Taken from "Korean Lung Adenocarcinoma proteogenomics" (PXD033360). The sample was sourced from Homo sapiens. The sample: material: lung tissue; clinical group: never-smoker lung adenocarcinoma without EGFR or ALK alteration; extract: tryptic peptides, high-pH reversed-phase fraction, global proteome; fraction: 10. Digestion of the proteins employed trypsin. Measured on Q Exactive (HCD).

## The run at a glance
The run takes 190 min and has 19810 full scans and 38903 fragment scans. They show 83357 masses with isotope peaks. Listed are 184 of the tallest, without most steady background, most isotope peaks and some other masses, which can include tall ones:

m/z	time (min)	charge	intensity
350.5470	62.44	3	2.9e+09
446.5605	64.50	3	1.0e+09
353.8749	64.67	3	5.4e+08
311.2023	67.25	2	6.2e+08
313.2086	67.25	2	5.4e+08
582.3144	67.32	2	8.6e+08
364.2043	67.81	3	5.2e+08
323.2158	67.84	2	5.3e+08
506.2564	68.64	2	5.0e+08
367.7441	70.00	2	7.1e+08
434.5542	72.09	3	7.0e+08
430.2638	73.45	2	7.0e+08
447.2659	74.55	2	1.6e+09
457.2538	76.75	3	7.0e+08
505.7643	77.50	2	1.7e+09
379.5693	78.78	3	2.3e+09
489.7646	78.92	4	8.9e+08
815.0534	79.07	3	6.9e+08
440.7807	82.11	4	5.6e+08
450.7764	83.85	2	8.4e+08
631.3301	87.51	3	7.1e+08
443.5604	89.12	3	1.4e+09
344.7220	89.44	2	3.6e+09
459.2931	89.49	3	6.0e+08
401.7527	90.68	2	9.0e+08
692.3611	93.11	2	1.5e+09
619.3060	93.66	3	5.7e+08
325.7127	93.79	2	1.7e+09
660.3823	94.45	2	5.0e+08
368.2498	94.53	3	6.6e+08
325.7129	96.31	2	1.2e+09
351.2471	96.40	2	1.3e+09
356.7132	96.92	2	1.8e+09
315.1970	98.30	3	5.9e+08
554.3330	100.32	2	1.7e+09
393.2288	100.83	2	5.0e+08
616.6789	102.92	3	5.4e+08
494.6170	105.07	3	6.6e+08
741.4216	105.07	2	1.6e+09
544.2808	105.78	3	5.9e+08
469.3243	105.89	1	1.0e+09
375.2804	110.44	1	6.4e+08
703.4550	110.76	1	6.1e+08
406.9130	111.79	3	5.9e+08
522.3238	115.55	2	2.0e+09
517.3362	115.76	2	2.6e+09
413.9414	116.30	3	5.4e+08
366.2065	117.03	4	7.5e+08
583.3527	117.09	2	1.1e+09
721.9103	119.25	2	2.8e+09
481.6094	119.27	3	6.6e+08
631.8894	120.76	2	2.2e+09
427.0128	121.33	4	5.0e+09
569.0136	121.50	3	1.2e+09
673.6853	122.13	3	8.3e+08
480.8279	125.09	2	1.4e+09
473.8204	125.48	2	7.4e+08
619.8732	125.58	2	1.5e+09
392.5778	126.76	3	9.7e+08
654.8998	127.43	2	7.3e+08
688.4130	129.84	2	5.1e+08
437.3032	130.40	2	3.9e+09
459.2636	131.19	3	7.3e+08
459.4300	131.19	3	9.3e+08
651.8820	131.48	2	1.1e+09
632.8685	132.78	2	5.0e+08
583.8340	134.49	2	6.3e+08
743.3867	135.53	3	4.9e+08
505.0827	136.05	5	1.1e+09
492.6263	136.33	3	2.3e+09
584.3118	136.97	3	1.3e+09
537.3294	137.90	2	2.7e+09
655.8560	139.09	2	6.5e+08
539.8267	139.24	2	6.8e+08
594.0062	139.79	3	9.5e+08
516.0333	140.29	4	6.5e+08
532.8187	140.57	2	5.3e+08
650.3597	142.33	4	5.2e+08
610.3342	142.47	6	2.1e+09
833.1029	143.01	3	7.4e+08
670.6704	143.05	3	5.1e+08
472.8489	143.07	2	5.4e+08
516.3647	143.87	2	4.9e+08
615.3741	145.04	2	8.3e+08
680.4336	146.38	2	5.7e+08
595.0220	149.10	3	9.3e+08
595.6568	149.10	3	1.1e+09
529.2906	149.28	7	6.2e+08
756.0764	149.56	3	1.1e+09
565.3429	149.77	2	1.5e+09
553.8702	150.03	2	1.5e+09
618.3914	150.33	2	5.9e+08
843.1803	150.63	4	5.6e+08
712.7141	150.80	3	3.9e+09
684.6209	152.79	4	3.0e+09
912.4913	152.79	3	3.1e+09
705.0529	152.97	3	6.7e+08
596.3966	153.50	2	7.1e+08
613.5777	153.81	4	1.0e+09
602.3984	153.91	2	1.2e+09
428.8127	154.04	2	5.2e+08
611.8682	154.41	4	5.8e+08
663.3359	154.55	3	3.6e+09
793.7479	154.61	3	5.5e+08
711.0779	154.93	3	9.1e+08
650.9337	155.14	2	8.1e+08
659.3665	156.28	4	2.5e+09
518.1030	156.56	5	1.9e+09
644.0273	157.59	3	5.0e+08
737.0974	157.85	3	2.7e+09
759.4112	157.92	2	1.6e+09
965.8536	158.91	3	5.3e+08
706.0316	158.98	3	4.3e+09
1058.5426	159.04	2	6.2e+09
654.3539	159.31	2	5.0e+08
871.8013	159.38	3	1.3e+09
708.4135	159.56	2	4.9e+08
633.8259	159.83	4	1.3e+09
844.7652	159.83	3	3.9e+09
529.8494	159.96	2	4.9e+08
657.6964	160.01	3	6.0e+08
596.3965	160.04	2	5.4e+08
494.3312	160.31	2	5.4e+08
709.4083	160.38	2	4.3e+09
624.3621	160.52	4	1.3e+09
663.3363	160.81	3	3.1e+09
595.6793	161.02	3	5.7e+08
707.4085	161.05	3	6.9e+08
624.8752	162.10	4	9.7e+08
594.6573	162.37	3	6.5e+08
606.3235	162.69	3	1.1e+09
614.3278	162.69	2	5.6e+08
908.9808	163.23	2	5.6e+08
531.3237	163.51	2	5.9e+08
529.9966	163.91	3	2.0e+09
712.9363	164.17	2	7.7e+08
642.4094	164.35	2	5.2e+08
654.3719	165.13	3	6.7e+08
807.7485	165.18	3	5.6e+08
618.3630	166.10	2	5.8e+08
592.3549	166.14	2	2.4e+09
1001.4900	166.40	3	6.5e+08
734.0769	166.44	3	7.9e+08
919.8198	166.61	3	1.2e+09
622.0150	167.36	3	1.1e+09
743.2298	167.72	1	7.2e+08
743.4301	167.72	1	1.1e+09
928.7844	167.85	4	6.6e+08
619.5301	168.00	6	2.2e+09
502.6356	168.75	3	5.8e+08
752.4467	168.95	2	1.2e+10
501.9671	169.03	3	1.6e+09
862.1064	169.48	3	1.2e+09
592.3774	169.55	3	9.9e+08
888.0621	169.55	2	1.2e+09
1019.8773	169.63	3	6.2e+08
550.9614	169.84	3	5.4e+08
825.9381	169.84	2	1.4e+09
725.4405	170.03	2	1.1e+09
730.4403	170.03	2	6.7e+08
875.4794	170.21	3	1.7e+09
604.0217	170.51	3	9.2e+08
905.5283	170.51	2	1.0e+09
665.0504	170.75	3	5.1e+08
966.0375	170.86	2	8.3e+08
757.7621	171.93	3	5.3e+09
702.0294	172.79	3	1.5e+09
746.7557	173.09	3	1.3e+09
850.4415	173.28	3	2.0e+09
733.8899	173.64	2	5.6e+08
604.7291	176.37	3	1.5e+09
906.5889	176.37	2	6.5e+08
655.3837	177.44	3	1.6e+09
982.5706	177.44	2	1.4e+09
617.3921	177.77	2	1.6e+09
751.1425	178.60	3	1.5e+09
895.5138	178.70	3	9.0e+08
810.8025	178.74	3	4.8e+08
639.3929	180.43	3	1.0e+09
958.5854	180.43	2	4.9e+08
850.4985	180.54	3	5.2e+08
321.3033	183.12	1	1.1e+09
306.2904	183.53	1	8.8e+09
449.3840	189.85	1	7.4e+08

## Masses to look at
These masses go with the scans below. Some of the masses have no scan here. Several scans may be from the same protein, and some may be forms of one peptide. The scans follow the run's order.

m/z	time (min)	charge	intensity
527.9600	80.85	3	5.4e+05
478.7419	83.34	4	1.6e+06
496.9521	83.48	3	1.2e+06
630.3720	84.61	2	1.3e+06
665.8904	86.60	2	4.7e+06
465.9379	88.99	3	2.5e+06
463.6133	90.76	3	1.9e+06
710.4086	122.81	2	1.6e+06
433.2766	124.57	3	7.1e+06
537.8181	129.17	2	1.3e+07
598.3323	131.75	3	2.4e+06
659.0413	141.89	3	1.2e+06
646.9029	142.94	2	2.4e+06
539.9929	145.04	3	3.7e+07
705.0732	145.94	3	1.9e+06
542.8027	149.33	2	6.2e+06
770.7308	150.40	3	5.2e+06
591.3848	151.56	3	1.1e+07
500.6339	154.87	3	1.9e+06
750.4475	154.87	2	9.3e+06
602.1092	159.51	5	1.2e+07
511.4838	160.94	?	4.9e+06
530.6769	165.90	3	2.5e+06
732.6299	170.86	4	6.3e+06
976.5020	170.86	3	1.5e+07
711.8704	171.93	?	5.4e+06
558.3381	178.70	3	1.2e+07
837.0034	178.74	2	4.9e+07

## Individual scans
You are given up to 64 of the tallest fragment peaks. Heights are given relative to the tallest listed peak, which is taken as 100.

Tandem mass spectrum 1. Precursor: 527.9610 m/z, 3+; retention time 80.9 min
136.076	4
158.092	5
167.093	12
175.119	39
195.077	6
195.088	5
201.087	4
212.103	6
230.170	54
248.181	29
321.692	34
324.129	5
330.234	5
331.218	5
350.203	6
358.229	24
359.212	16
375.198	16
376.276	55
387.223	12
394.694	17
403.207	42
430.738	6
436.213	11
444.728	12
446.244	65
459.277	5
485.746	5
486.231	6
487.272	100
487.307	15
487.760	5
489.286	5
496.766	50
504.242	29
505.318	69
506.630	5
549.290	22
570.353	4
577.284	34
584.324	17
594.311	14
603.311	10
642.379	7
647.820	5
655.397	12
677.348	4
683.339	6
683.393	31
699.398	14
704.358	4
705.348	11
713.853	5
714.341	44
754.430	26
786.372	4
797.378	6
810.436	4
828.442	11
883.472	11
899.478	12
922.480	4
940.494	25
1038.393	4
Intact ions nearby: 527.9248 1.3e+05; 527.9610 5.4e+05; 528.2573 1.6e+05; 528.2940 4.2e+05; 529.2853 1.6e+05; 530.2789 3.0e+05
Candidates: {"(tmt)-QEPVAEGHEK(tmt)": "99%"}
Source protein: Zinc finger protein 516 (ZNF516, Q92618)
Fragment matches:
m/z 376.276: y(1)
m/z 505.318: y(2)
m/z 642.379: y(3)
m/z 321.692: y(3)++
m/z 699.398: y(4)
m/z 350.203: y(4)++
m/z 828.442: y(5)
m/z 899.478: y(6)
m/z 358.229: b(1)
m/z 487.272: b(2)
m/z 584.324: b(3)
m/z 683.393: b(4)
m/z 754.430: b(5)
m/z 883.472: b(6)
m/z 940.494: b(7)
m/z 487.307: y(2)-H2O
m/z 810.436: y(5)-H2O
m/z 922.480: b(7)-H2O
m/z 330.234: a(1)
m/z 459.277: a(2)
m/z 655.397: a(4)
m/z 167.093: internal GH-CO
m/z 195.088: internal GH
m/z 201.087: internal AE
m/z 324.129: internal EGH
m/z 230.170: intact tag

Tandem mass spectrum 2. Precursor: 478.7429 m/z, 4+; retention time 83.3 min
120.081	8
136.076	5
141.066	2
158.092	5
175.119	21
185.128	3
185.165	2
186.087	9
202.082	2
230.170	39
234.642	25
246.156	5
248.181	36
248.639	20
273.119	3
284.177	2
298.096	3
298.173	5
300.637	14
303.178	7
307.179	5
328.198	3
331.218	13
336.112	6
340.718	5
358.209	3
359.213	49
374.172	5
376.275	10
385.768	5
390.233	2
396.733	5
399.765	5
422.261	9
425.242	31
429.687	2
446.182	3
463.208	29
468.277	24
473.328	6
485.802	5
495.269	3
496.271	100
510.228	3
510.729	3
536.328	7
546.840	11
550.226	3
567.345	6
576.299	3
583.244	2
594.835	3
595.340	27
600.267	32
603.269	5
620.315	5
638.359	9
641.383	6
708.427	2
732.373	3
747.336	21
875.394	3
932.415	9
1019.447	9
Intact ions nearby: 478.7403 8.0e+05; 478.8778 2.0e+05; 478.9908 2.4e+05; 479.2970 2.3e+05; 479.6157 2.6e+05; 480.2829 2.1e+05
Candidates: {"(tmt)-EHVIANSGQFHC(cam)QR": "99%"}
Source protein: Nck-associated protein 1-like (NCKAP1L, P55160)
Fragment matches:
m/z 175.119: y(1)
m/z 303.178: y(2)
m/z 463.208: y(3)
m/z 600.267: y(4)
m/z 300.637: y(4)++
m/z 747.336: y(5)
m/z 374.172: y(5)++
m/z 875.394: y(6)
m/z 932.415: y(7)
m/z 1019.447: y(8)
m/z 510.228: y(8)++
m/z 359.213: b(1)
m/z 496.271: b(2)
m/z 248.639: b(2)++
m/z 595.340: b(3)
m/z 298.173: b(3)++
m/z 708.427: b(4)
m/z 390.233: b(5)++
m/z 158.092: y(1)-NH3
m/z 446.182: y(3)-NH3
m/z 583.244: y(4)-NH3
m/z 429.687: y(6)-NH3++
m/z 331.218: a(1)
m/z 468.277: a(2)
m/z 567.345: a(3)
m/z 185.128: internal IA
m/z 186.087: internal AN
m/z 202.082: internal NS
m/z 273.119: internal ANS
m/z 298.096: internal HC(cam)
m/z 120.081: Imm-F
m/z 230.170: intact tag
m/z 510.729: y(8)++ isotope

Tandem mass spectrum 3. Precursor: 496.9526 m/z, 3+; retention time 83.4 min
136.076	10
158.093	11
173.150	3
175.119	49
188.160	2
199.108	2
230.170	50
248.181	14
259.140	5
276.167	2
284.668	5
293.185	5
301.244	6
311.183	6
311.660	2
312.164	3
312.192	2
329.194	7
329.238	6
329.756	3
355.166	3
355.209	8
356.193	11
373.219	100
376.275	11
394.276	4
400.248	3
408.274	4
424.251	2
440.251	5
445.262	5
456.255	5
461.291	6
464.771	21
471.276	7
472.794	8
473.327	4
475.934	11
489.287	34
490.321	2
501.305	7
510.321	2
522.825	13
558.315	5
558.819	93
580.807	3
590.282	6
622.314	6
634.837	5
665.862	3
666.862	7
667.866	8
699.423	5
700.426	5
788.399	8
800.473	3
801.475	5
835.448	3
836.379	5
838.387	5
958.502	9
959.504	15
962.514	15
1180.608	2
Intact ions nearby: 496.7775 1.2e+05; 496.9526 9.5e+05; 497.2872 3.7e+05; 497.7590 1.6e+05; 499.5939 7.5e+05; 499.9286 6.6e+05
Candidates: {"(tmt)-VK(tmt)EEGDPTR": "95%"}
Source protein: BLOC-3 complex member HPS4 (HPS4, Q9NQG7)
Fragment matches:
m/z 175.119: y(1)
m/z 276.167: y(2)
m/z 373.219: y(3)
m/z 580.807: y(8)++
m/z 329.238: b(1)
m/z 408.274: b(3)++
m/z 472.794: b(4)++
m/z 501.305: b(5)++
m/z 558.819: b(6)++
m/z 158.093: y(1)-NH3
m/z 259.140: y(2)-NH3
m/z 355.209: y(3)-H2O
m/z 356.193: y(3)-NH3
m/z 301.244: a(1)
m/z 199.108: internal PT
m/z 230.170: intact tag

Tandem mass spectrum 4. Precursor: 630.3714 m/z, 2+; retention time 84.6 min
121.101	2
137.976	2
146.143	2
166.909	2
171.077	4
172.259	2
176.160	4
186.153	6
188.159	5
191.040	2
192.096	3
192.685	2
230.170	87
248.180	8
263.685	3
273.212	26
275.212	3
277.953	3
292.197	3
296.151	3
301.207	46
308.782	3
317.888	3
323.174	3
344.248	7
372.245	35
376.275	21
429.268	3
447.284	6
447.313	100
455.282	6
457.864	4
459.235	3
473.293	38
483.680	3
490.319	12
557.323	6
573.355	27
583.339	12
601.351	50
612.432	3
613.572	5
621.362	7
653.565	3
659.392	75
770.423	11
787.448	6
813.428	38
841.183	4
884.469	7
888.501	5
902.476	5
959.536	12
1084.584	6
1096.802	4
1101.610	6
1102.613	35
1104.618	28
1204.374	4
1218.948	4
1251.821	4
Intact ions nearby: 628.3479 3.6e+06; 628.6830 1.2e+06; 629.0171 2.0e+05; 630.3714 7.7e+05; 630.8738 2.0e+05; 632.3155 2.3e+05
Candidates: {"(tmt)-AATQPDAK(tmt)": "99%"}
Source protein: Staphylococcal nuclease domain-containing protein 1 (SND1, Q7KZF4)
Fragment matches:
m/z 376.275: y(1)
m/z 447.313: y(2)
m/z 659.392: y(4)
m/z 787.448: y(5)
m/z 888.501: y(6)
m/z 959.536: y(7)
m/z 301.207: b(1)
m/z 372.245: b(2)
m/z 473.293: b(3)
m/z 601.351: b(4)
m/z 813.428: b(6)
m/z 884.469: b(7)
m/z 770.423: y(5)-NH3
m/z 455.282: b(3)-H2O
m/z 583.339: b(4)-H2O
m/z 273.212: a(1)
m/z 344.248: a(2)
m/z 573.355: a(4)
m/z 621.362: precursor-H2O++
m/z 230.170: intact tag

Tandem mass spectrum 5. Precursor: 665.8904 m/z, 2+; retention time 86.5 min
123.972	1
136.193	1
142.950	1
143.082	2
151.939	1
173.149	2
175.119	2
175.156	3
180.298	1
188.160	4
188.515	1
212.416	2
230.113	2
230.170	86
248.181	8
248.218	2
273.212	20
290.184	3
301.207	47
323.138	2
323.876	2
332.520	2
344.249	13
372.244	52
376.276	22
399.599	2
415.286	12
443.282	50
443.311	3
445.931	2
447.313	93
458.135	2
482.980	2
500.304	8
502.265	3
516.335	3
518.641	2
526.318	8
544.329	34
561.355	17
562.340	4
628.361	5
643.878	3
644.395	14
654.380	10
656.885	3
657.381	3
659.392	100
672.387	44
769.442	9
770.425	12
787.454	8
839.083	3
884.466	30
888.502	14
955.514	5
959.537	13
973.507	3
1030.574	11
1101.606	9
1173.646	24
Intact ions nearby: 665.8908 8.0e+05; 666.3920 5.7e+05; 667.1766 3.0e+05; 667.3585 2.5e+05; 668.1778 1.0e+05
Compared with scan 4, this peptide measures about 71.04 Da heavier. Shared peaks include that scan's b(1), b(2), y(1), y(2), y(4), y(5), y(6) and y(7). Moved by the same mass: that scan's b(3) to 544.329 (b(4) here), b(4) to 672.387 (b(5) here), b(6) to 884.466 (b(7) here).
Candidates: {"(tmt)-AAATQPDAK(tmt)": "99%"}
Source protein: Staphylococcal nuclease domain-containing protein 1 (SND1, Q7KZF4)
Fragment matches:
m/z 376.276: y(1)
m/z 447.313: y(2)
m/z 562.340: y(3)
m/z 659.392: y(4)
m/z 787.454: y(5)
m/z 888.502: y(6)
m/z 959.537: y(7)
m/z 1030.574: y(8)
m/z 301.207: b(1)
m/z 372.244: b(2)
m/z 443.282: b(3)
m/z 544.329: b(4)
m/z 672.387: b(5)
m/z 769.442: b(6)
m/z 884.466: b(7)
m/z 770.425: y(5)-NH3
m/z 526.318: b(4)-H2O
m/z 654.380: b(5)-H2O
m/z 273.212: a(1)
m/z 344.249: a(2)
m/z 415.286: a(3)
m/z 516.335: a(4)
m/z 644.395: a(5)
m/z 656.885: precursor-H2O++
m/z 657.381: precursor-NH3++
m/z 143.082: internal AA
m/z 230.113: internal TQ
m/z 230.170: intact tag

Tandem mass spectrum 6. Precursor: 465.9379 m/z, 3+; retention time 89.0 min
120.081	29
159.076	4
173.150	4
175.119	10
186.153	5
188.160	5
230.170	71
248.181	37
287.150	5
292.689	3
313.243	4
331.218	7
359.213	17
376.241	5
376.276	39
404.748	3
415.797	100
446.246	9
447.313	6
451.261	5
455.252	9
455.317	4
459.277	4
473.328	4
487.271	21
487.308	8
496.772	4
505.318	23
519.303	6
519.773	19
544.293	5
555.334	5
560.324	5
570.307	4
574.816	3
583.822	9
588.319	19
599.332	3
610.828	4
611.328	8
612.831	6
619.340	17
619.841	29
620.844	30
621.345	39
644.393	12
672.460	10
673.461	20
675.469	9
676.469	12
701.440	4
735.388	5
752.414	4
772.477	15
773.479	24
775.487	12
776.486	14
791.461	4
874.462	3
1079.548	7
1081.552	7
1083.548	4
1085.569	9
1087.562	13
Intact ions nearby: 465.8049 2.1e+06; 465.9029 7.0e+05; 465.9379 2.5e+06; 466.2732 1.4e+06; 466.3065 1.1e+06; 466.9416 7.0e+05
Candidates: {"(tmt)-EQTFREK(tmt)": "99%"}
Source protein: 2-hydroxyacyl-CoA lyase 2 (ILVBL, A1L0T0)
Fragment matches:
m/z 376.276: y(1)
m/z 505.318: y(2)
m/z 331.218: y(3)++
m/z 404.748: y(4)++
m/z 519.303: y(6)++
m/z 359.213: b(1)
m/z 487.271: b(2)
m/z 588.319: b(3)
m/z 735.388: b(4)
m/z 446.246: b(5)++
m/z 487.308: y(2)-H2O
m/z 644.393: y(3)-NH3
m/z 791.461: y(4)-NH3
m/z 570.307: b(3)-H2O
m/z 874.462: b(5)-NH3
m/z 459.277: a(2)
m/z 560.324: a(3)
m/z 120.081: Imm-F
m/z 230.170: intact tag

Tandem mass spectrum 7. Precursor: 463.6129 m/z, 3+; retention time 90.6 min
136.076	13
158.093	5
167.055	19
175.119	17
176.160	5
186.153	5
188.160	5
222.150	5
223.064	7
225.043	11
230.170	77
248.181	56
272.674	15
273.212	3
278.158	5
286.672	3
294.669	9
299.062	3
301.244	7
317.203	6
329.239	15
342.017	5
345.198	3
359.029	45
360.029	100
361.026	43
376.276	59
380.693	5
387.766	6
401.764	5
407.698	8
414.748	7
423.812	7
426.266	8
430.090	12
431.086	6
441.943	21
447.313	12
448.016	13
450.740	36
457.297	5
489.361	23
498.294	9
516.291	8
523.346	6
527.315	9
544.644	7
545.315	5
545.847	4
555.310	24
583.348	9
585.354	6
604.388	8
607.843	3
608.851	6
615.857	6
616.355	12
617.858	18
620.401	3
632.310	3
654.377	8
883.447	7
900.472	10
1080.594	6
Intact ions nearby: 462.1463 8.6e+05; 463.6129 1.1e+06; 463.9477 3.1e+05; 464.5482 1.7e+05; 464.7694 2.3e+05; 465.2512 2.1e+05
Candidates: {"(tmt)-GREVNDLK(tmt)": "99%"}
Source protein: DNA topoisomerase 2-beta (TOP2B, Q02880)
Fragment matches:
m/z 376.276: y(1)
m/z 489.361: y(2)
m/z 604.388: y(3)
m/z 222.150: b(2)++
m/z 286.672: b(3)++
m/z 900.472: b(6)
m/z 450.740: b(6)++
m/z 426.266: b(2)-NH3
m/z 555.310: b(3)-NH3
m/z 278.158: b(3)-NH3++
m/z 654.377: b(4)-NH3
m/z 883.447: b(6)-NH3
m/z 230.170: intact tag

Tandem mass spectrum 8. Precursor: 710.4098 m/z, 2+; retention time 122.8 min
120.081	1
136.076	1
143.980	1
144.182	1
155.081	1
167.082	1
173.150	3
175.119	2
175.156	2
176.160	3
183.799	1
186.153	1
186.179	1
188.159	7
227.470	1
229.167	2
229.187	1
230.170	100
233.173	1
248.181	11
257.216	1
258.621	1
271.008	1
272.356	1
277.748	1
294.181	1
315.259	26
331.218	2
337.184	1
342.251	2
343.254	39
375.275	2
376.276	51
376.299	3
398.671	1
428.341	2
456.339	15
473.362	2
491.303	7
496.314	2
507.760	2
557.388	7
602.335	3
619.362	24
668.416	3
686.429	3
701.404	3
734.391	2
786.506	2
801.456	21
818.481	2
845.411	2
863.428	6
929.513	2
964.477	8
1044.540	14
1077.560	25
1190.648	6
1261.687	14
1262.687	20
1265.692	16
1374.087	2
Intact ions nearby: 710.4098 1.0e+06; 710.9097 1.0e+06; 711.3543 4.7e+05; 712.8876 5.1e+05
Candidates: {"(tmt)-ILTEDQDK(tmt)": "99%"}
Source protein: Mitogen-activated protein kinase kinase kinase 5 (MAP3K5, Q99683)
Fragment matches:
m/z 376.276: y(1)
m/z 491.303: y(2)
m/z 619.362: y(3)
m/z 734.391: y(4)
m/z 863.428: y(5)
m/z 964.477: y(6)
m/z 1077.560: y(7)
m/z 343.254: b(1)
m/z 456.339: b(2)
m/z 557.388: b(3)
m/z 686.429: b(4)
m/z 801.456: b(5)
m/z 929.513: b(6)
m/z 1044.540: b(7)
m/z 602.335: y(3)-NH3
m/z 668.416: b(4)-H2O
m/z 315.259: a(1)
m/z 428.341: a(2)
m/z 701.404: precursor-H2O++
m/z 230.170: intact tag

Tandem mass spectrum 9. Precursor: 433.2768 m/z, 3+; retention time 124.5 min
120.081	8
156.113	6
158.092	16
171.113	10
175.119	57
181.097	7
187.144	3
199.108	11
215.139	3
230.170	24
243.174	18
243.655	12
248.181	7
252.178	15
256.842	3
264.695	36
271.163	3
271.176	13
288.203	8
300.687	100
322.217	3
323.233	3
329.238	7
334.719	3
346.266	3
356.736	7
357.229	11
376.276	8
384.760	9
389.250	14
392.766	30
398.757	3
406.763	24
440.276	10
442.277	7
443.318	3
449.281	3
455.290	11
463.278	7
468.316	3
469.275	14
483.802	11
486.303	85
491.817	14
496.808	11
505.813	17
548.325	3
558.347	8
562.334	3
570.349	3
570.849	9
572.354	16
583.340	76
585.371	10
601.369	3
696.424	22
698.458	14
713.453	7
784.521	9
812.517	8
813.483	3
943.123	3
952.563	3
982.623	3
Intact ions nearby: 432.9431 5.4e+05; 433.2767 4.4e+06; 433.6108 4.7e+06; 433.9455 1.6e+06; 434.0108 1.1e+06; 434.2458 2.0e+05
Candidates: {"(tmt)-VRDIVPTLR": "99%"}
Source protein: 2-hydroxyacyl-CoA lyase 2 (ILVBL, A1L0T0)
Fragment matches:
m/z 175.119: y(1)
m/z 288.203: y(2)
m/z 389.250: y(3)
m/z 486.303: y(4)
m/z 243.655: y(4)++
m/z 585.371: y(5)
m/z 698.458: y(6)
m/z 813.483: y(7)
m/z 329.238: b(1)
m/z 243.174: b(2)++
m/z 300.687: b(3)++
m/z 713.453: b(4)
m/z 357.229: b(4)++
m/z 812.517: b(5)
m/z 406.763: b(5)++
m/z 455.290: b(6)++
m/z 505.813: b(7)++
m/z 158.092: y(1)-NH3
m/z 271.176: y(2)-NH3
m/z 469.275: y(4)-NH3
m/z 952.563: y(8)-NH3
m/z 468.316: b(2)-NH3
m/z 583.340: b(3)-NH3
m/z 696.424: b(4)-NH3
m/z 496.808: b(7)-H2O++
m/z 784.521: a(5)
m/z 171.113: internal PT-CO
m/z 181.097: internal PT-H2O
m/z 187.144: internal TL-CO
m/z 199.108: internal PT
m/z 215.139: internal TL
m/z 230.170: intact tag

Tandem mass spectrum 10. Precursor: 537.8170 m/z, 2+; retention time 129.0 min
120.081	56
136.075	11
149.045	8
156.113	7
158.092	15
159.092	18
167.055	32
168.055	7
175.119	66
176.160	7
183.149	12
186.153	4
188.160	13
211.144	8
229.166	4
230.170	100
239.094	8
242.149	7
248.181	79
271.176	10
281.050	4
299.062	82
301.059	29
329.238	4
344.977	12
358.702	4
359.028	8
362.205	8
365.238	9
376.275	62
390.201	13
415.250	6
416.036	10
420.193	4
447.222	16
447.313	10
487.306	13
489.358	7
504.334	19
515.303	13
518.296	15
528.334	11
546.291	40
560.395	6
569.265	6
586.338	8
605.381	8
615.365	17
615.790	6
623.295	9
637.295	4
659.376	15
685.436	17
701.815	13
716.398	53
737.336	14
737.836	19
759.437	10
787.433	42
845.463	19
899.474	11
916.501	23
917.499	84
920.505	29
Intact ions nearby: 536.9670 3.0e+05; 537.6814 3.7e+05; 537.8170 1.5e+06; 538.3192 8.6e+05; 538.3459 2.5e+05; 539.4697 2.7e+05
Candidates: {"(tmt)-C(cam)GVLGALR": "99%"}
Source protein: Protein THEM6 (THEM6, Q8WUY1)
Fragment matches:
m/z 175.119: y(1)
m/z 685.436: y(7)
m/z 390.201: b(1)
m/z 447.222: b(2)
m/z 546.291: b(3)
m/z 659.376: b(4)
m/z 716.398: b(5)
m/z 787.433: b(6)
m/z 158.092: y(1)-NH3
m/z 271.176: y(2)-NH3
m/z 362.205: a(1)
m/z 518.296: a(3)
m/z 759.437: a(6)
m/z 242.149: internal LGA
m/z 230.170: intact tag

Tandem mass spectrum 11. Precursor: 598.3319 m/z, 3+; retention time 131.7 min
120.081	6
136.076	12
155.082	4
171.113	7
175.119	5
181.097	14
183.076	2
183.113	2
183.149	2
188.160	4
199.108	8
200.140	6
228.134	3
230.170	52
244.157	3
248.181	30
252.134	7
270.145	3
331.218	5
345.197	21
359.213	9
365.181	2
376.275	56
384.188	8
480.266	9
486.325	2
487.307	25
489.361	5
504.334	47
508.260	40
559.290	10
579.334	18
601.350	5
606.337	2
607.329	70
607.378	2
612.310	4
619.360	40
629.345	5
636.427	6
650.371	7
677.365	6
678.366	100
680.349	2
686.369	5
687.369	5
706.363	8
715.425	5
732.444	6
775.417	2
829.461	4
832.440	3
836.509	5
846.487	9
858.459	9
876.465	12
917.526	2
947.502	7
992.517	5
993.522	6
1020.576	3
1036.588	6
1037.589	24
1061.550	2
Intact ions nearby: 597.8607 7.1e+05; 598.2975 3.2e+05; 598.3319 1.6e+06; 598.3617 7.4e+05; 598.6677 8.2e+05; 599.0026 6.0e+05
Candidates: {"(tmt)-DYVAPTANLDQK(tmt)": "99%"}
Source protein: Staphylococcal nuclease domain-containing protein 1 (SND1, Q7KZF4)
Fragment matches:
m/z 376.275: y(1)
m/z 504.334: y(2)
m/z 619.360: y(3)
m/z 732.444: y(4)
m/z 846.487: y(5)
m/z 917.526: y(6)
m/z 345.197: b(1)
m/z 508.260: b(2)
m/z 607.329: b(3)
m/z 678.366: b(4)
m/z 775.417: b(5)
m/z 876.465: b(6)
m/z 947.502: b(7)
m/z 1061.550: b(8)
m/z 486.325: y(2)-H2O
m/z 487.307: y(2)-NH3
m/z 244.157: y(2)-NH3++
m/z 601.350: y(3)-H2O
m/z 715.425: y(4)-NH3
m/z 829.461: y(5)-NH3
m/z 858.459: b(6)-H2O
m/z 480.266: a(2)
m/z 579.334: a(3)
m/z 650.371: a(4)
m/z 171.113: internal VA
m/z 181.097: internal PT-H2O
m/z 199.108: internal PT
m/z 200.140: internal NL-CO
m/z 228.134: internal NL
m/z 252.134: internal APT-H2O
m/z 270.145: internal APT
m/z 384.188: internal PTAN
m/z 136.076: Imm-Y
m/z 230.170: intact tag

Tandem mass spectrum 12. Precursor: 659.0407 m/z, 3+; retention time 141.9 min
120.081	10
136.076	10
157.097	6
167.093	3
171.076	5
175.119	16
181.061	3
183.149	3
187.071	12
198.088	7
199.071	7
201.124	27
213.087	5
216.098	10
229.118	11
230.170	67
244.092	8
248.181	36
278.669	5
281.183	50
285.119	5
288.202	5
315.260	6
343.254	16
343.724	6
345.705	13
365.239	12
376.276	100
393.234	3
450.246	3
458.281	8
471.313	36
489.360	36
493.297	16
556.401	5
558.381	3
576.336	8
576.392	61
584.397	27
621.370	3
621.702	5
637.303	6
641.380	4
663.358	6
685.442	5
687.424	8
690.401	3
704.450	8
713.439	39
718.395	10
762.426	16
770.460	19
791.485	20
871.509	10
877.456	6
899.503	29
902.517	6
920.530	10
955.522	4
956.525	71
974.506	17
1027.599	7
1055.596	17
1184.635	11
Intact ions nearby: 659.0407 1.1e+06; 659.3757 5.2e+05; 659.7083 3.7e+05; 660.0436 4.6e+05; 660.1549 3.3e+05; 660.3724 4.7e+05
Candidates: {"(tmt)-LQIEGEGVESQSIK(tmt)": "99%"}
Source protein: Sterile alpha motif domain-containing protein 12 (SAMD12, Q8N8I0)
Fragment matches:
m/z 376.276: y(1)
m/z 489.360: y(2)
m/z 576.392: y(3)
m/z 704.450: y(4)
m/z 791.485: y(5)
m/z 920.530: y(6)
m/z 343.254: b(1)
m/z 471.313: b(2)
m/z 584.397: b(3)
m/z 713.439: b(4)
m/z 770.460: b(5)
m/z 899.503: b(6)
m/z 956.525: b(7)
m/z 1055.596: b(8)
m/z 1184.635: b(9)
m/z 558.381: y(3)-H2O
m/z 687.424: y(4)-NH3
m/z 343.724: y(4)-H2O++
m/z 902.517: y(6)-H2O
m/z 315.260: a(1)
m/z 556.401: a(3)
m/z 685.442: a(4)
m/z 871.509: a(6)
m/z 1027.599: a(8)
m/z 157.097: internal GV
m/z 187.071: internal EG
m/z 198.088: internal SQ-H2O
m/z 201.124: internal SI
m/z 216.098: internal SQ
m/z 229.118: internal VE
m/z 244.092: internal GEG
m/z 230.170: intact tag

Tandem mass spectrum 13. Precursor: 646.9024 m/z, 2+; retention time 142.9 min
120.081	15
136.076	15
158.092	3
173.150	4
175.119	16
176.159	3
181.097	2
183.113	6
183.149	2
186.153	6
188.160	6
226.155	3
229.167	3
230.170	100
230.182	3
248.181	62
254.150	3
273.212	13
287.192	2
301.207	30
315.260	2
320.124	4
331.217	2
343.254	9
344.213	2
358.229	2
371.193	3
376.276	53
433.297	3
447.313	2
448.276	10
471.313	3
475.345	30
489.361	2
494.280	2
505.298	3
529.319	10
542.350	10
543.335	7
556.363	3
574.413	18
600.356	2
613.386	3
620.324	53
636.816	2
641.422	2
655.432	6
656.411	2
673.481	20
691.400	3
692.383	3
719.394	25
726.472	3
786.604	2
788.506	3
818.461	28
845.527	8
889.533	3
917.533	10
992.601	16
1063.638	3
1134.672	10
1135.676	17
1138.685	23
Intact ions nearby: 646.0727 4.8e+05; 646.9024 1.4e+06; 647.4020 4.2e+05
Candidates: {"(tmt)-AFGDVVVK(tmt)": "99%"}
Source protein: Receptor-type tyrosine-protein phosphatase C (PTPRC, P08575)
Fragment matches:
m/z 376.276: y(1)
m/z 475.345: y(2)
m/z 574.413: y(3)
m/z 673.481: y(4)
m/z 788.506: y(5)
m/z 845.527: y(6)
m/z 992.601: y(7)
m/z 301.207: b(1)
m/z 448.276: b(2)
m/z 505.298: b(3)
m/z 620.324: b(4)
m/z 719.394: b(5)
m/z 818.461: b(6)
m/z 917.533: b(7)
m/z 273.212: a(1)
m/z 691.400: a(5)
m/z 889.533: a(7)
m/z 320.124: internal FGD
m/z 371.193: internal GDVV
m/z 120.081: Imm-F
m/z 230.170: intact tag

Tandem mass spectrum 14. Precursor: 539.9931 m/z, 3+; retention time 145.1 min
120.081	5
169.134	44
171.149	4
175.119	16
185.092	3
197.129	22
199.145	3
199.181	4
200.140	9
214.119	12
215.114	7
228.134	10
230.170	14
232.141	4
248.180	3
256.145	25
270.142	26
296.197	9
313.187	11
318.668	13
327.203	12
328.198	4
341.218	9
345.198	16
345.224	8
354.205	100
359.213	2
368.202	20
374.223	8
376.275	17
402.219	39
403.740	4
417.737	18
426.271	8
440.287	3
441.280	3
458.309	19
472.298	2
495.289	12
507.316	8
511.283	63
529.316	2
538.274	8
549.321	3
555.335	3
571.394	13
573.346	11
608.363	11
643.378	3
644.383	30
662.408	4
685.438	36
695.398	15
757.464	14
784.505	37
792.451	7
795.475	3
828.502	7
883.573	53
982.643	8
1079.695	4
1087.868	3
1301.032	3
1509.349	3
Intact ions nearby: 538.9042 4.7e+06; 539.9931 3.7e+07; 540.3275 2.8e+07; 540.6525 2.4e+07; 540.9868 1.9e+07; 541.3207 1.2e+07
Candidates: {"(tmt)-DGHPVVVNILIGR": "99%"}
Source protein: 2-hydroxyacyl-CoA lyase 2 (ILVBL, A1L0T0)
Fragment matches:
m/z 175.119: y(1)
m/z 232.141: y(2)
m/z 345.224: y(3)
m/z 458.309: y(4)
m/z 571.394: y(5)
m/z 685.438: y(6)
m/z 784.505: y(7)
m/z 883.573: y(8)
m/z 982.643: y(9)
m/z 1079.695: y(10)
m/z 345.198: b(1)
m/z 402.219: b(2)
m/z 270.142: b(3)++
m/z 318.668: b(4)++
m/z 368.202: b(5)++
m/z 417.737: b(6)++
m/z 215.114: y(2)-NH3
m/z 328.198: y(3)-NH3
m/z 441.280: y(4)-NH3
m/z 374.223: a(2)
m/z 511.283: a(3)
m/z 169.134: internal PV-CO
m/z 171.149: internal VV-CO
m/z 197.129: internal PV
m/z 199.145: internal VV
m/z 200.140: internal NI-CO
m/z 214.119: internal VN
m/z 228.134: internal NI
m/z 296.197: internal PVV
m/z 313.187: internal VVN
m/z 327.203: internal VNI
m/z 341.218: internal NIL
m/z 426.271: internal VVNI
m/z 440.287: internal VNIL
m/z 230.170: intact tag
Further peaks fit a co-eluting peptide: (tmt)-EITALAPSTMK(tmt)/3 at m/z 540.65, with y(1) 376.275, b(2) 472.298, y(2) 507.316, b(3) 573.346, y(3) 608.363, b(4) 644.383, y(4) 695.398, b(5) 757.464, y(5) 792.451, b(6) 828.502

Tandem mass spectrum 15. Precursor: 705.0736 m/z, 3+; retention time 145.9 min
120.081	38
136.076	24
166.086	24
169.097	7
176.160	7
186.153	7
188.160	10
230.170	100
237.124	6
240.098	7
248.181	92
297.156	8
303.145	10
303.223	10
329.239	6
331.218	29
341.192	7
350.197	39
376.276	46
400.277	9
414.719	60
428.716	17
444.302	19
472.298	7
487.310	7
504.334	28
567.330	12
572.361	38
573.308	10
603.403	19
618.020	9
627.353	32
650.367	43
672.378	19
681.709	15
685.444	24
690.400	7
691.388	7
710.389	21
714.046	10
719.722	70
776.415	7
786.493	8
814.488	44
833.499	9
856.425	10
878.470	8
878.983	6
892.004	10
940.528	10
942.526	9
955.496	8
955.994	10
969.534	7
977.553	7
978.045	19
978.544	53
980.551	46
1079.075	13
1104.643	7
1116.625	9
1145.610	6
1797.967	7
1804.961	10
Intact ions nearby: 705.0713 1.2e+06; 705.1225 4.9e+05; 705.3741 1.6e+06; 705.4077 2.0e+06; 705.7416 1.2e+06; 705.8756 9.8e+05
Candidates: {"(tmt)-TLQLEYRFETVQK(tmt)": "98%"}
Source protein: Copine-1 (CPNE1, Q99829)
Fragment matches:
m/z 376.276: y(1)
m/z 504.334: y(2)
m/z 603.403: y(3)
m/z 833.499: y(5)
m/z 650.367: y(8)++
m/z 892.004: y(12)++
m/z 331.218: b(1)
m/z 444.302: b(2)
m/z 572.361: b(3)
m/z 685.444: b(4)
m/z 814.488: b(5)
m/z 977.553: b(6)
m/z 567.330: b(7)++
m/z 487.310: y(2)-NH3
m/z 1116.625: b(7)-NH3
m/z 303.223: a(1)
m/z 786.493: a(5)
m/z 120.081: Imm-F
m/z 136.076: Imm-Y
m/z 230.170: intact tag

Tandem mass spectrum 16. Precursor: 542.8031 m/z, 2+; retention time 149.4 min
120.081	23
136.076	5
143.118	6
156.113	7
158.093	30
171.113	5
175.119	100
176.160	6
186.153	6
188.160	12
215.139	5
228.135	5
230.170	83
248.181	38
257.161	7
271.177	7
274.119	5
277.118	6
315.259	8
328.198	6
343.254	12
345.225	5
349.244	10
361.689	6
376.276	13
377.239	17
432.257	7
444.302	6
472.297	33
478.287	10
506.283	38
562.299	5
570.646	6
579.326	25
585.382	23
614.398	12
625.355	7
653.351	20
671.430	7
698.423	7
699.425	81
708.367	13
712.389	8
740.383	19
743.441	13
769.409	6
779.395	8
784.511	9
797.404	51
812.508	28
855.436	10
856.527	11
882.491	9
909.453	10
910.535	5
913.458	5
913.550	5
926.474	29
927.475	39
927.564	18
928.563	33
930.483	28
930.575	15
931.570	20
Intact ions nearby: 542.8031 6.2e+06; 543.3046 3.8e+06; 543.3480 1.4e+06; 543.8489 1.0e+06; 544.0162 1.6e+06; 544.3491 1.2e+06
Candidates: {"(tmt)-FEFSGLR": "99%"}
Source protein: Nck-associated protein 1-like (NCKAP1L, P55160)
Fragment matches:
m/z 175.119: y(1)
m/z 345.225: y(3)
m/z 432.257: y(4)
m/z 579.326: y(5)
m/z 708.367: y(6)
m/z 377.239: b(1)
m/z 506.283: b(2)
m/z 653.351: b(3)
m/z 740.383: b(4)
m/z 797.404: b(5)
m/z 158.093: y(1)-NH3
m/z 271.177: y(2)-NH3
m/z 328.198: y(3)-NH3
m/z 562.299: y(5)-NH3
m/z 779.395: b(5)-H2O
m/z 349.244: a(1)
m/z 478.287: a(2)
m/z 625.355: a(3)
m/z 712.389: a(4)
m/z 769.409: a(5)
m/z 120.081: Imm-F
m/z 230.170: intact tag

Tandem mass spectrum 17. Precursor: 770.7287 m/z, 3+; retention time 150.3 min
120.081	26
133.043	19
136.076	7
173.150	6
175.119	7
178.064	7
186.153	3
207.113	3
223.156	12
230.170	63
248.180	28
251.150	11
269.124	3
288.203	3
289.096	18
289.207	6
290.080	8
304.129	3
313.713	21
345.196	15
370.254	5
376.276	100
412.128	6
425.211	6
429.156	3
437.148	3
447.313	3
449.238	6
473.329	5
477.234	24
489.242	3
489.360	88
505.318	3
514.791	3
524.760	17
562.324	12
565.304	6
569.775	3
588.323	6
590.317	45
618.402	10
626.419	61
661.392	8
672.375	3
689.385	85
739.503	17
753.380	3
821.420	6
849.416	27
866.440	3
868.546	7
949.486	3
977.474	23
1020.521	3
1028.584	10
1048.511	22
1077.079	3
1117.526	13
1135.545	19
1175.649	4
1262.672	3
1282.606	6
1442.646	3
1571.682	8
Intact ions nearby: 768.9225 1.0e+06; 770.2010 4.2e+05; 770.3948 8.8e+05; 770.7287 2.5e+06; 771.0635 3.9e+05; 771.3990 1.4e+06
Candidates: no peptide assigned

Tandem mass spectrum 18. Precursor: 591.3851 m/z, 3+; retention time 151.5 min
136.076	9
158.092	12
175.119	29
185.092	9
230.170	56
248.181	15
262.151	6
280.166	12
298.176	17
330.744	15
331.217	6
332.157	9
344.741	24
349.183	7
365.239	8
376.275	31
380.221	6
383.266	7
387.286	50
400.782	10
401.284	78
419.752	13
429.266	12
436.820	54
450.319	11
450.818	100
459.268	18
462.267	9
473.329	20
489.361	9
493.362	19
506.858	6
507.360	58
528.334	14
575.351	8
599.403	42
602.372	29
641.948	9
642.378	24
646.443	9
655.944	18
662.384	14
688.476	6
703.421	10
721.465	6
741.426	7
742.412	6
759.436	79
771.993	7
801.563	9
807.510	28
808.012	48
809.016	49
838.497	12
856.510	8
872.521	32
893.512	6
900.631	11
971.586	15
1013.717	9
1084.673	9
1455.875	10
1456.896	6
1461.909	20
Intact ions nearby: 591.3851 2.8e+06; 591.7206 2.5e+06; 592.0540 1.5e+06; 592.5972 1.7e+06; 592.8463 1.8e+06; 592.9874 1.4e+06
Candidates: {"(tmt)-TK(tmt)LVLPSLISSR": "99%"}
Source protein: Methanethiol oxidase (SELENBP1, Q13228)
Fragment matches:
m/z 175.119: y(1)
m/z 262.151: y(2)
m/z 349.183: y(3)
m/z 462.267: y(4)
m/z 575.351: y(5)
m/z 662.384: y(6)
m/z 759.436: y(7)
m/z 380.221: y(7)++
m/z 872.521: y(8)
m/z 971.586: y(9)
m/z 1084.673: y(10)
m/z 721.465: y(11)++
m/z 331.217: b(1)
m/z 688.476: b(2)
m/z 344.741: b(2)++
m/z 801.563: b(3)
m/z 401.284: b(3)++
m/z 900.631: b(4)
m/z 450.818: b(4)++
m/z 1013.717: b(5)
m/z 507.360: b(5)++
m/z 599.403: b(7)++
m/z 655.944: b(8)++
m/z 158.092: y(1)-NH3
m/z 332.157: y(3)-NH3
m/z 741.426: y(7)-H2O
m/z 742.412: y(7)-NH3
m/z 185.092: internal PS
m/z 280.166: internal LPS-H2O
m/z 298.176: internal LPS
m/z 230.170: intact tag

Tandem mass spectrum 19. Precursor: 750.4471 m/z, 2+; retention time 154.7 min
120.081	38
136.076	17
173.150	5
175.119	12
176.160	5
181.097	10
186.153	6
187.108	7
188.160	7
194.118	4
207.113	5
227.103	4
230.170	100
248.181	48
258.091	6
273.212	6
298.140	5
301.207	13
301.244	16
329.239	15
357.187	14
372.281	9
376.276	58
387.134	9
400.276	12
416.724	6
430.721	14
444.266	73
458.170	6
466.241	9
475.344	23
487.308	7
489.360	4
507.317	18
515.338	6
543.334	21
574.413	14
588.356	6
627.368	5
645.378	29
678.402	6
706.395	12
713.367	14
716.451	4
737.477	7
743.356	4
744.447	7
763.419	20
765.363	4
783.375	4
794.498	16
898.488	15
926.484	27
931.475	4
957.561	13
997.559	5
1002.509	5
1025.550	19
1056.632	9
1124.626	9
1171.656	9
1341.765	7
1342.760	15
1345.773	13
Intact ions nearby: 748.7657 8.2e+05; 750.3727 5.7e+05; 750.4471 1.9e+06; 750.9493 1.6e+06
Candidates: {"(tmt)-VDVYGYVVK(tmt)": "99%"}
Source protein: Receptor-type tyrosine-protein phosphatase C (PTPRC, P08575)
Fragment matches:
m/z 376.276: y(1)
m/z 475.344: y(2)
m/z 574.413: y(3)
m/z 737.477: y(4)
m/z 794.498: y(5)
m/z 957.561: y(6)
m/z 1056.632: y(7)
m/z 1171.656: y(8)
m/z 329.239: b(1)
m/z 444.266: b(2)
m/z 543.334: b(3)
m/z 706.395: b(4)
m/z 763.419: b(5)
m/z 926.484: b(6)
m/z 1025.550: b(7)
m/z 1124.626: b(8)
m/z 301.244: a(1)
m/z 515.338: a(3)
m/z 678.402: a(4)
m/z 898.488: a(6)
m/z 997.559: a(7)
m/z 136.076: Imm-Y
m/z 230.170: intact tag

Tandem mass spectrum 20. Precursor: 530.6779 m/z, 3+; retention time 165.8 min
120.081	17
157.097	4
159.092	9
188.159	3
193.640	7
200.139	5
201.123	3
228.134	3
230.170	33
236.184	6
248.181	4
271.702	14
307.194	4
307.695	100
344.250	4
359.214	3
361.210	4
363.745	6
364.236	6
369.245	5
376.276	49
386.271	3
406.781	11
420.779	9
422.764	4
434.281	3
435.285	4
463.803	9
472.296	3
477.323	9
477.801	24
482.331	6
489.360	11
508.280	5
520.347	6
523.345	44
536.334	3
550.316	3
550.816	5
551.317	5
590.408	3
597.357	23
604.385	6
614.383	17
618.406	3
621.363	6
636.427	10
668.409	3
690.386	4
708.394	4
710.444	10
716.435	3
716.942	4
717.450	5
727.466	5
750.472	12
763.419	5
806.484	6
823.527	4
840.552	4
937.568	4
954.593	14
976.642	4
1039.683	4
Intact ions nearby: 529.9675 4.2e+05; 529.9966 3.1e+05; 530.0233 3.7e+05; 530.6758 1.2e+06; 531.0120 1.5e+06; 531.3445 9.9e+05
Candidates: {"(tmt)-RLDILNIFK(tmt)": "99%"}
Source protein: Zinc finger protein 516 (ZNF516, Q92618)
Fragment matches:
m/z 376.276: y(1)
m/z 523.345: y(2)
m/z 636.427: y(3)
m/z 750.472: y(4)
m/z 976.642: y(6)
m/z 386.271: b(1)
m/z 193.640: b(1)++
m/z 614.383: b(3)
m/z 307.695: b(3)++
m/z 727.466: b(4)
m/z 364.236: b(4)++
m/z 840.552: b(5)
m/z 420.779: b(5)++
m/z 954.593: b(6)
m/z 477.801: b(6)++
m/z 482.331: b(2)-NH3
m/z 597.357: b(3)-NH3
m/z 710.444: b(4)-NH3
m/z 823.527: b(5)-NH3
m/z 937.568: b(6)-NH3
m/z 200.139: internal LN-CO
m/z 228.134: internal LN
m/z 120.081: Imm-F
m/z 230.170: intact tag

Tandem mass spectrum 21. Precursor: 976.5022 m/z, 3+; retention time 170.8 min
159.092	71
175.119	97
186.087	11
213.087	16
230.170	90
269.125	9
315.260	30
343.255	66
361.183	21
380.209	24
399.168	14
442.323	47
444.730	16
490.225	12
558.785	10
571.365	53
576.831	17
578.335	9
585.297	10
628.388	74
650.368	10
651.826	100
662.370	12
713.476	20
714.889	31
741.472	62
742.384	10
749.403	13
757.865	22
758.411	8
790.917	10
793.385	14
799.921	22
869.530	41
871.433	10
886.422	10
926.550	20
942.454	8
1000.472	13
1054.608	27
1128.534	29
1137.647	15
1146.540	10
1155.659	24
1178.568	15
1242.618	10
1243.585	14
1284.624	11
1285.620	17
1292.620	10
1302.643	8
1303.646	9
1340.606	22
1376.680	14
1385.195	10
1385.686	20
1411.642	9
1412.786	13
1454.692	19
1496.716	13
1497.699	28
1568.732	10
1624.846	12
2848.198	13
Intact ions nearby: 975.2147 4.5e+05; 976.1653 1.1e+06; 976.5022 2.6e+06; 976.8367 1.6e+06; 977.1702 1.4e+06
Candidates: {"(tmt)-LVEGLQGQTWAPDWVEELREADR selected as M+1": "99%"}
Source protein: 2-hydroxyacyl-CoA lyase 2 (ILVBL, A1L0T0)
Fragment matches:
m/z 175.119: y(1)
m/z 361.183: y(3)
m/z 490.225: y(4)
m/z 380.209: y(6)++
m/z 444.730: y(7)++
m/z 558.785: y(9)++
m/z 1302.643: y(10)
m/z 651.826: y(10)++
m/z 757.865: y(12)++
m/z 793.385: y(13)++
m/z 886.422: y(14)++
m/z 1178.568: y(20)++
m/z 1292.620: y(22)++
m/z 343.255: b(1)
m/z 442.323: b(2)
m/z 571.365: b(3)
m/z 628.388: b(4)
m/z 741.472: b(5)
m/z 869.530: b(6)
m/z 926.550: b(7)
m/z 1054.608: b(8)
m/z 1155.659: b(9)
m/z 1412.786: b(11)
m/z 1624.846: b(13)
m/z 742.384: y(6)-NH3
m/z 871.433: y(7)-NH3
m/z 1000.472: y(8)-NH3
m/z 1284.624: y(10)-H2O
m/z 1285.620: y(10)-NH3
m/z 1496.716: y(12)-H2O
m/z 1497.699: y(12)-NH3
m/z 1568.732: y(13)-NH3
m/z 1137.647: b(9)-H2O
m/z 315.260: a(1)
m/z 713.476: a(5)
m/z 186.087: internal QG
m/z 213.087: internal PD
m/z 399.168: internal PDW
m/z 159.092: Imm-W
m/z 230.170: intact tag
m/z 1303.646: y(10) isotope

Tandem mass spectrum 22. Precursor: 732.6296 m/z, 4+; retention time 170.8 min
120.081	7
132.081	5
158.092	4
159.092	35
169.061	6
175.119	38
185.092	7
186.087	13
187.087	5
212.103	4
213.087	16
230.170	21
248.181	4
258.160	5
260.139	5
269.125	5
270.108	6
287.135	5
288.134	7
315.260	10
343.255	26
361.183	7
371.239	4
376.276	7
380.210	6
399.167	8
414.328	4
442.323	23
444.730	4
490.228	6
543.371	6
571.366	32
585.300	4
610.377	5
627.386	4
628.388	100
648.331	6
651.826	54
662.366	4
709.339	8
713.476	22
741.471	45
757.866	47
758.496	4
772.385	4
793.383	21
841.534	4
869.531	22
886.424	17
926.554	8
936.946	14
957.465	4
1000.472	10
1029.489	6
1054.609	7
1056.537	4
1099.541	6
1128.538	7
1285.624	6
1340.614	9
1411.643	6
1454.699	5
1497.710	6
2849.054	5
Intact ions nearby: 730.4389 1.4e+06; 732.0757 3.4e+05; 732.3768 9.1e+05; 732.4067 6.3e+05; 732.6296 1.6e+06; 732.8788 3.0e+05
Candidates: {"(tmt)-LVEGLQGQTWAPDWVEELREADR selected as M+1": "99%"}
Source protein: 2-hydroxyacyl-CoA lyase 2 (ILVBL, A1L0T0)
Fragment matches:
m/z 175.119: y(1)
m/z 361.183: y(3)
m/z 490.228: y(4)
m/z 380.210: y(6)++
m/z 444.730: y(7)++
m/z 651.826: y(10)++
m/z 709.339: y(11)++
m/z 757.866: y(12)++
m/z 793.383: y(13)++
m/z 886.424: y(14)++
m/z 936.946: y(15)++
m/z 1029.489: y(17)++
m/z 343.255: b(1)
m/z 442.323: b(2)
m/z 571.366: b(3)
m/z 628.388: b(4)
m/z 741.471: b(5)
m/z 869.531: b(6)
m/z 926.554: b(7)
m/z 1054.609: b(8)
m/z 158.092: y(1)-NH3
m/z 1000.472: y(8)-NH3
m/z 1099.541: y(9)-NH3
m/z 1285.624: y(10)-NH3
m/z 1497.710: y(12)-NH3
m/z 610.377: b(4)-H2O
m/z 315.260: a(1)
m/z 414.328: a(2)
m/z 543.371: a(3)
m/z 713.476: a(5)
m/z 841.534: a(6)
m/z 185.092: internal PD-CO
m/z 186.087: internal QG
m/z 213.087: internal PD
m/z 260.139: internal TW-CO
m/z 269.125: internal GQT-H2O
m/z 287.135: internal GQT
m/z 288.134: internal TW
m/z 399.167: internal PDW
m/z 159.092: Imm-W
m/z 230.170: intact tag

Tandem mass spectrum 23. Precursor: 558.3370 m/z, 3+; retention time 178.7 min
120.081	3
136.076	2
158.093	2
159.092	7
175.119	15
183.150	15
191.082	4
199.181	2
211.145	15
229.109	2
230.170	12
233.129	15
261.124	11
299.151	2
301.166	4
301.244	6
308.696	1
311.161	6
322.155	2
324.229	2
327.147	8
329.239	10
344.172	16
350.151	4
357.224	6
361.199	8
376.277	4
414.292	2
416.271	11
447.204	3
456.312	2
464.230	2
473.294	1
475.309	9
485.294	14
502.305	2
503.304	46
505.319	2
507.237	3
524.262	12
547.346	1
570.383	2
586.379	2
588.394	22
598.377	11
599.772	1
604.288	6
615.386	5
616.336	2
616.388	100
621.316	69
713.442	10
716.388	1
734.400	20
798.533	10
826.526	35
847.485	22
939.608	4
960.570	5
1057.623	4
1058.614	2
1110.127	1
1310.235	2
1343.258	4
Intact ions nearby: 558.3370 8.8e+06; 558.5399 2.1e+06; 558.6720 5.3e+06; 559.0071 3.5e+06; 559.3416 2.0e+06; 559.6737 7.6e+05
Candidates: {"(tmt)-VSSLPLLLPYWR": "99%"}
Source protein: Isoamyl acetate-hydrolyzing esterase 1 homolog (IAH1, Q2TAA2)
Fragment matches:
m/z 175.119: y(1)
m/z 361.199: y(2)
m/z 524.262: y(3)
m/z 621.316: y(4)
m/z 311.161: y(4)++
m/z 734.400: y(5)
m/z 847.485: y(6)
m/z 960.570: y(7)
m/z 1057.623: y(8)
m/z 329.239: b(1)
m/z 416.271: b(2)
m/z 503.304: b(3)
m/z 616.388: b(4)
m/z 713.442: b(5)
m/z 826.526: b(6)
m/z 939.608: b(7)
m/z 158.093: y(1)-NH3
m/z 344.172: y(2)-NH3
m/z 507.237: y(3)-NH3
m/z 604.288: y(4)-NH3
m/z 485.294: b(3)-H2O
m/z 598.377: b(4)-H2O
m/z 301.244: a(1)
m/z 475.309: a(3)
m/z 588.394: a(4)
m/z 798.533: a(6)
m/z 183.150: internal LP-CO
m/z 211.145: internal LP
m/z 233.129: internal PY-CO
m/z 261.124: internal PY
m/z 322.155: internal YW-CO
m/z 324.229: internal LPL
m/z 350.151: internal YW
m/z 447.204: internal PYW
m/z 136.076: Imm-Y
m/z 159.092: Imm-W
m/z 230.170: intact tag

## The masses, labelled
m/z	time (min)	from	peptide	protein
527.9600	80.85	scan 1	(tmt)-QEPVAEGHEK(tmt)	ZNF516
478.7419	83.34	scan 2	(tmt)-EHVIANSGQFHC(cam)QR	NCKAP1L
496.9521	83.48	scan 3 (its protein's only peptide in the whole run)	(tmt)-VK(tmt)EEGDPTR	HPS4 (rests on one peptide)
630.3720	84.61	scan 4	(tmt)-AATQPDAK(tmt)	SND1
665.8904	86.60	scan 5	(tmt)-AAATQPDAK(tmt)	SND1
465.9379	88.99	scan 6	(tmt)-EQTFREK(tmt)	ILVBL
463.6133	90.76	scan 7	(tmt)-GREVNDLK(tmt)	TOP2B
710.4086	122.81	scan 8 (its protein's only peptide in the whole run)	(tmt)-ILTEDQDK(tmt)	MAP3K5 (rests on one peptide)
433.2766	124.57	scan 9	(tmt)-VRDIVPTLR	ILVBL
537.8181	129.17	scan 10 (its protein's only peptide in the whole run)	(tmt)-C(cam)GVLGALR	THEM6 (rests on one peptide)
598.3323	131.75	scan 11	(tmt)-DYVAPTANLDQK(tmt)	SND1
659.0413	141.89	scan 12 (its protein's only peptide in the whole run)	(tmt)-LQIEGEGVESQSIK(tmt)	SAMD12 (rests on one peptide)
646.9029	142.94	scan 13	(tmt)-AFGDVVVK(tmt)	PTPRC
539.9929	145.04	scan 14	(tmt)-DGHPVVVNILIGR	ILVBL
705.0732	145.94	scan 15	(tmt)-TLQLEYRFETVQK(tmt)	CPNE1
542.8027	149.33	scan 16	(tmt)-FEFSGLR	NCKAP1L
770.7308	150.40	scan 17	unassigned	-
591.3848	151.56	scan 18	(tmt)-TK(tmt)LVLPSLISSR	SELENBP1
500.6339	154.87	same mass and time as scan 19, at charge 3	(tmt)-VDVYGYVVK(tmt)	PTPRC
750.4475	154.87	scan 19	(tmt)-VDVYGYVVK(tmt)	PTPRC
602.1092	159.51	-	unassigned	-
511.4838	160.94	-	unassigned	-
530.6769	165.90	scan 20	(tmt)-RLDILNIFK(tmt)	ZNF516
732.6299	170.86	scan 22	(tmt)-LVEGLQGQTWAPDWVEELREADR selected as M+1	ILVBL
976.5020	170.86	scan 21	(tmt)-LVEGLQGQTWAPDWVEELREADR selected as M+1	ILVBL
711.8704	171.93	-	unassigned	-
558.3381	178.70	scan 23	(tmt)-VSSLPLLLPYWR	IAH1
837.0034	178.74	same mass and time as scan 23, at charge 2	(tmt)-VSSLPLLLPYWR	IAH1

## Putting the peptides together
- Scans 1 and 20: 2 peptides of Zinc finger protein 516 (ZNF516, Q92618). These scans cover residues 1044-1062 of its 1163 residues.
- Scans 2 and 16: 2 peptides of Nck-associated protein 1-like (NCKAP1L, P55160). These scans cover residues 327-340 and 480-486 of its 1127 residues.
- Scans 4, 5 and 11: 3 peptides of Staphylococcal nuclease domain-containing protein 1 (SND1, Q7KZF4). These scans cover residues 63-71 and 328-339 of its 910 residues.
- Scans 6, 9, 14, 21 and 22: 4 peptides of 2-hydroxyacyl-CoA lyase 2 (ILVBL, A1L0T0). These scans cover residues 182-190, 405-427, 430-436 and 610-622 of its 632 residues.
- Scans 13 and 19: 2 peptides of Receptor-type tyrosine-protein phosphatase C (PTPRC, P08575). These scans cover residues 775-782 and 879-887 of its 1306 residues.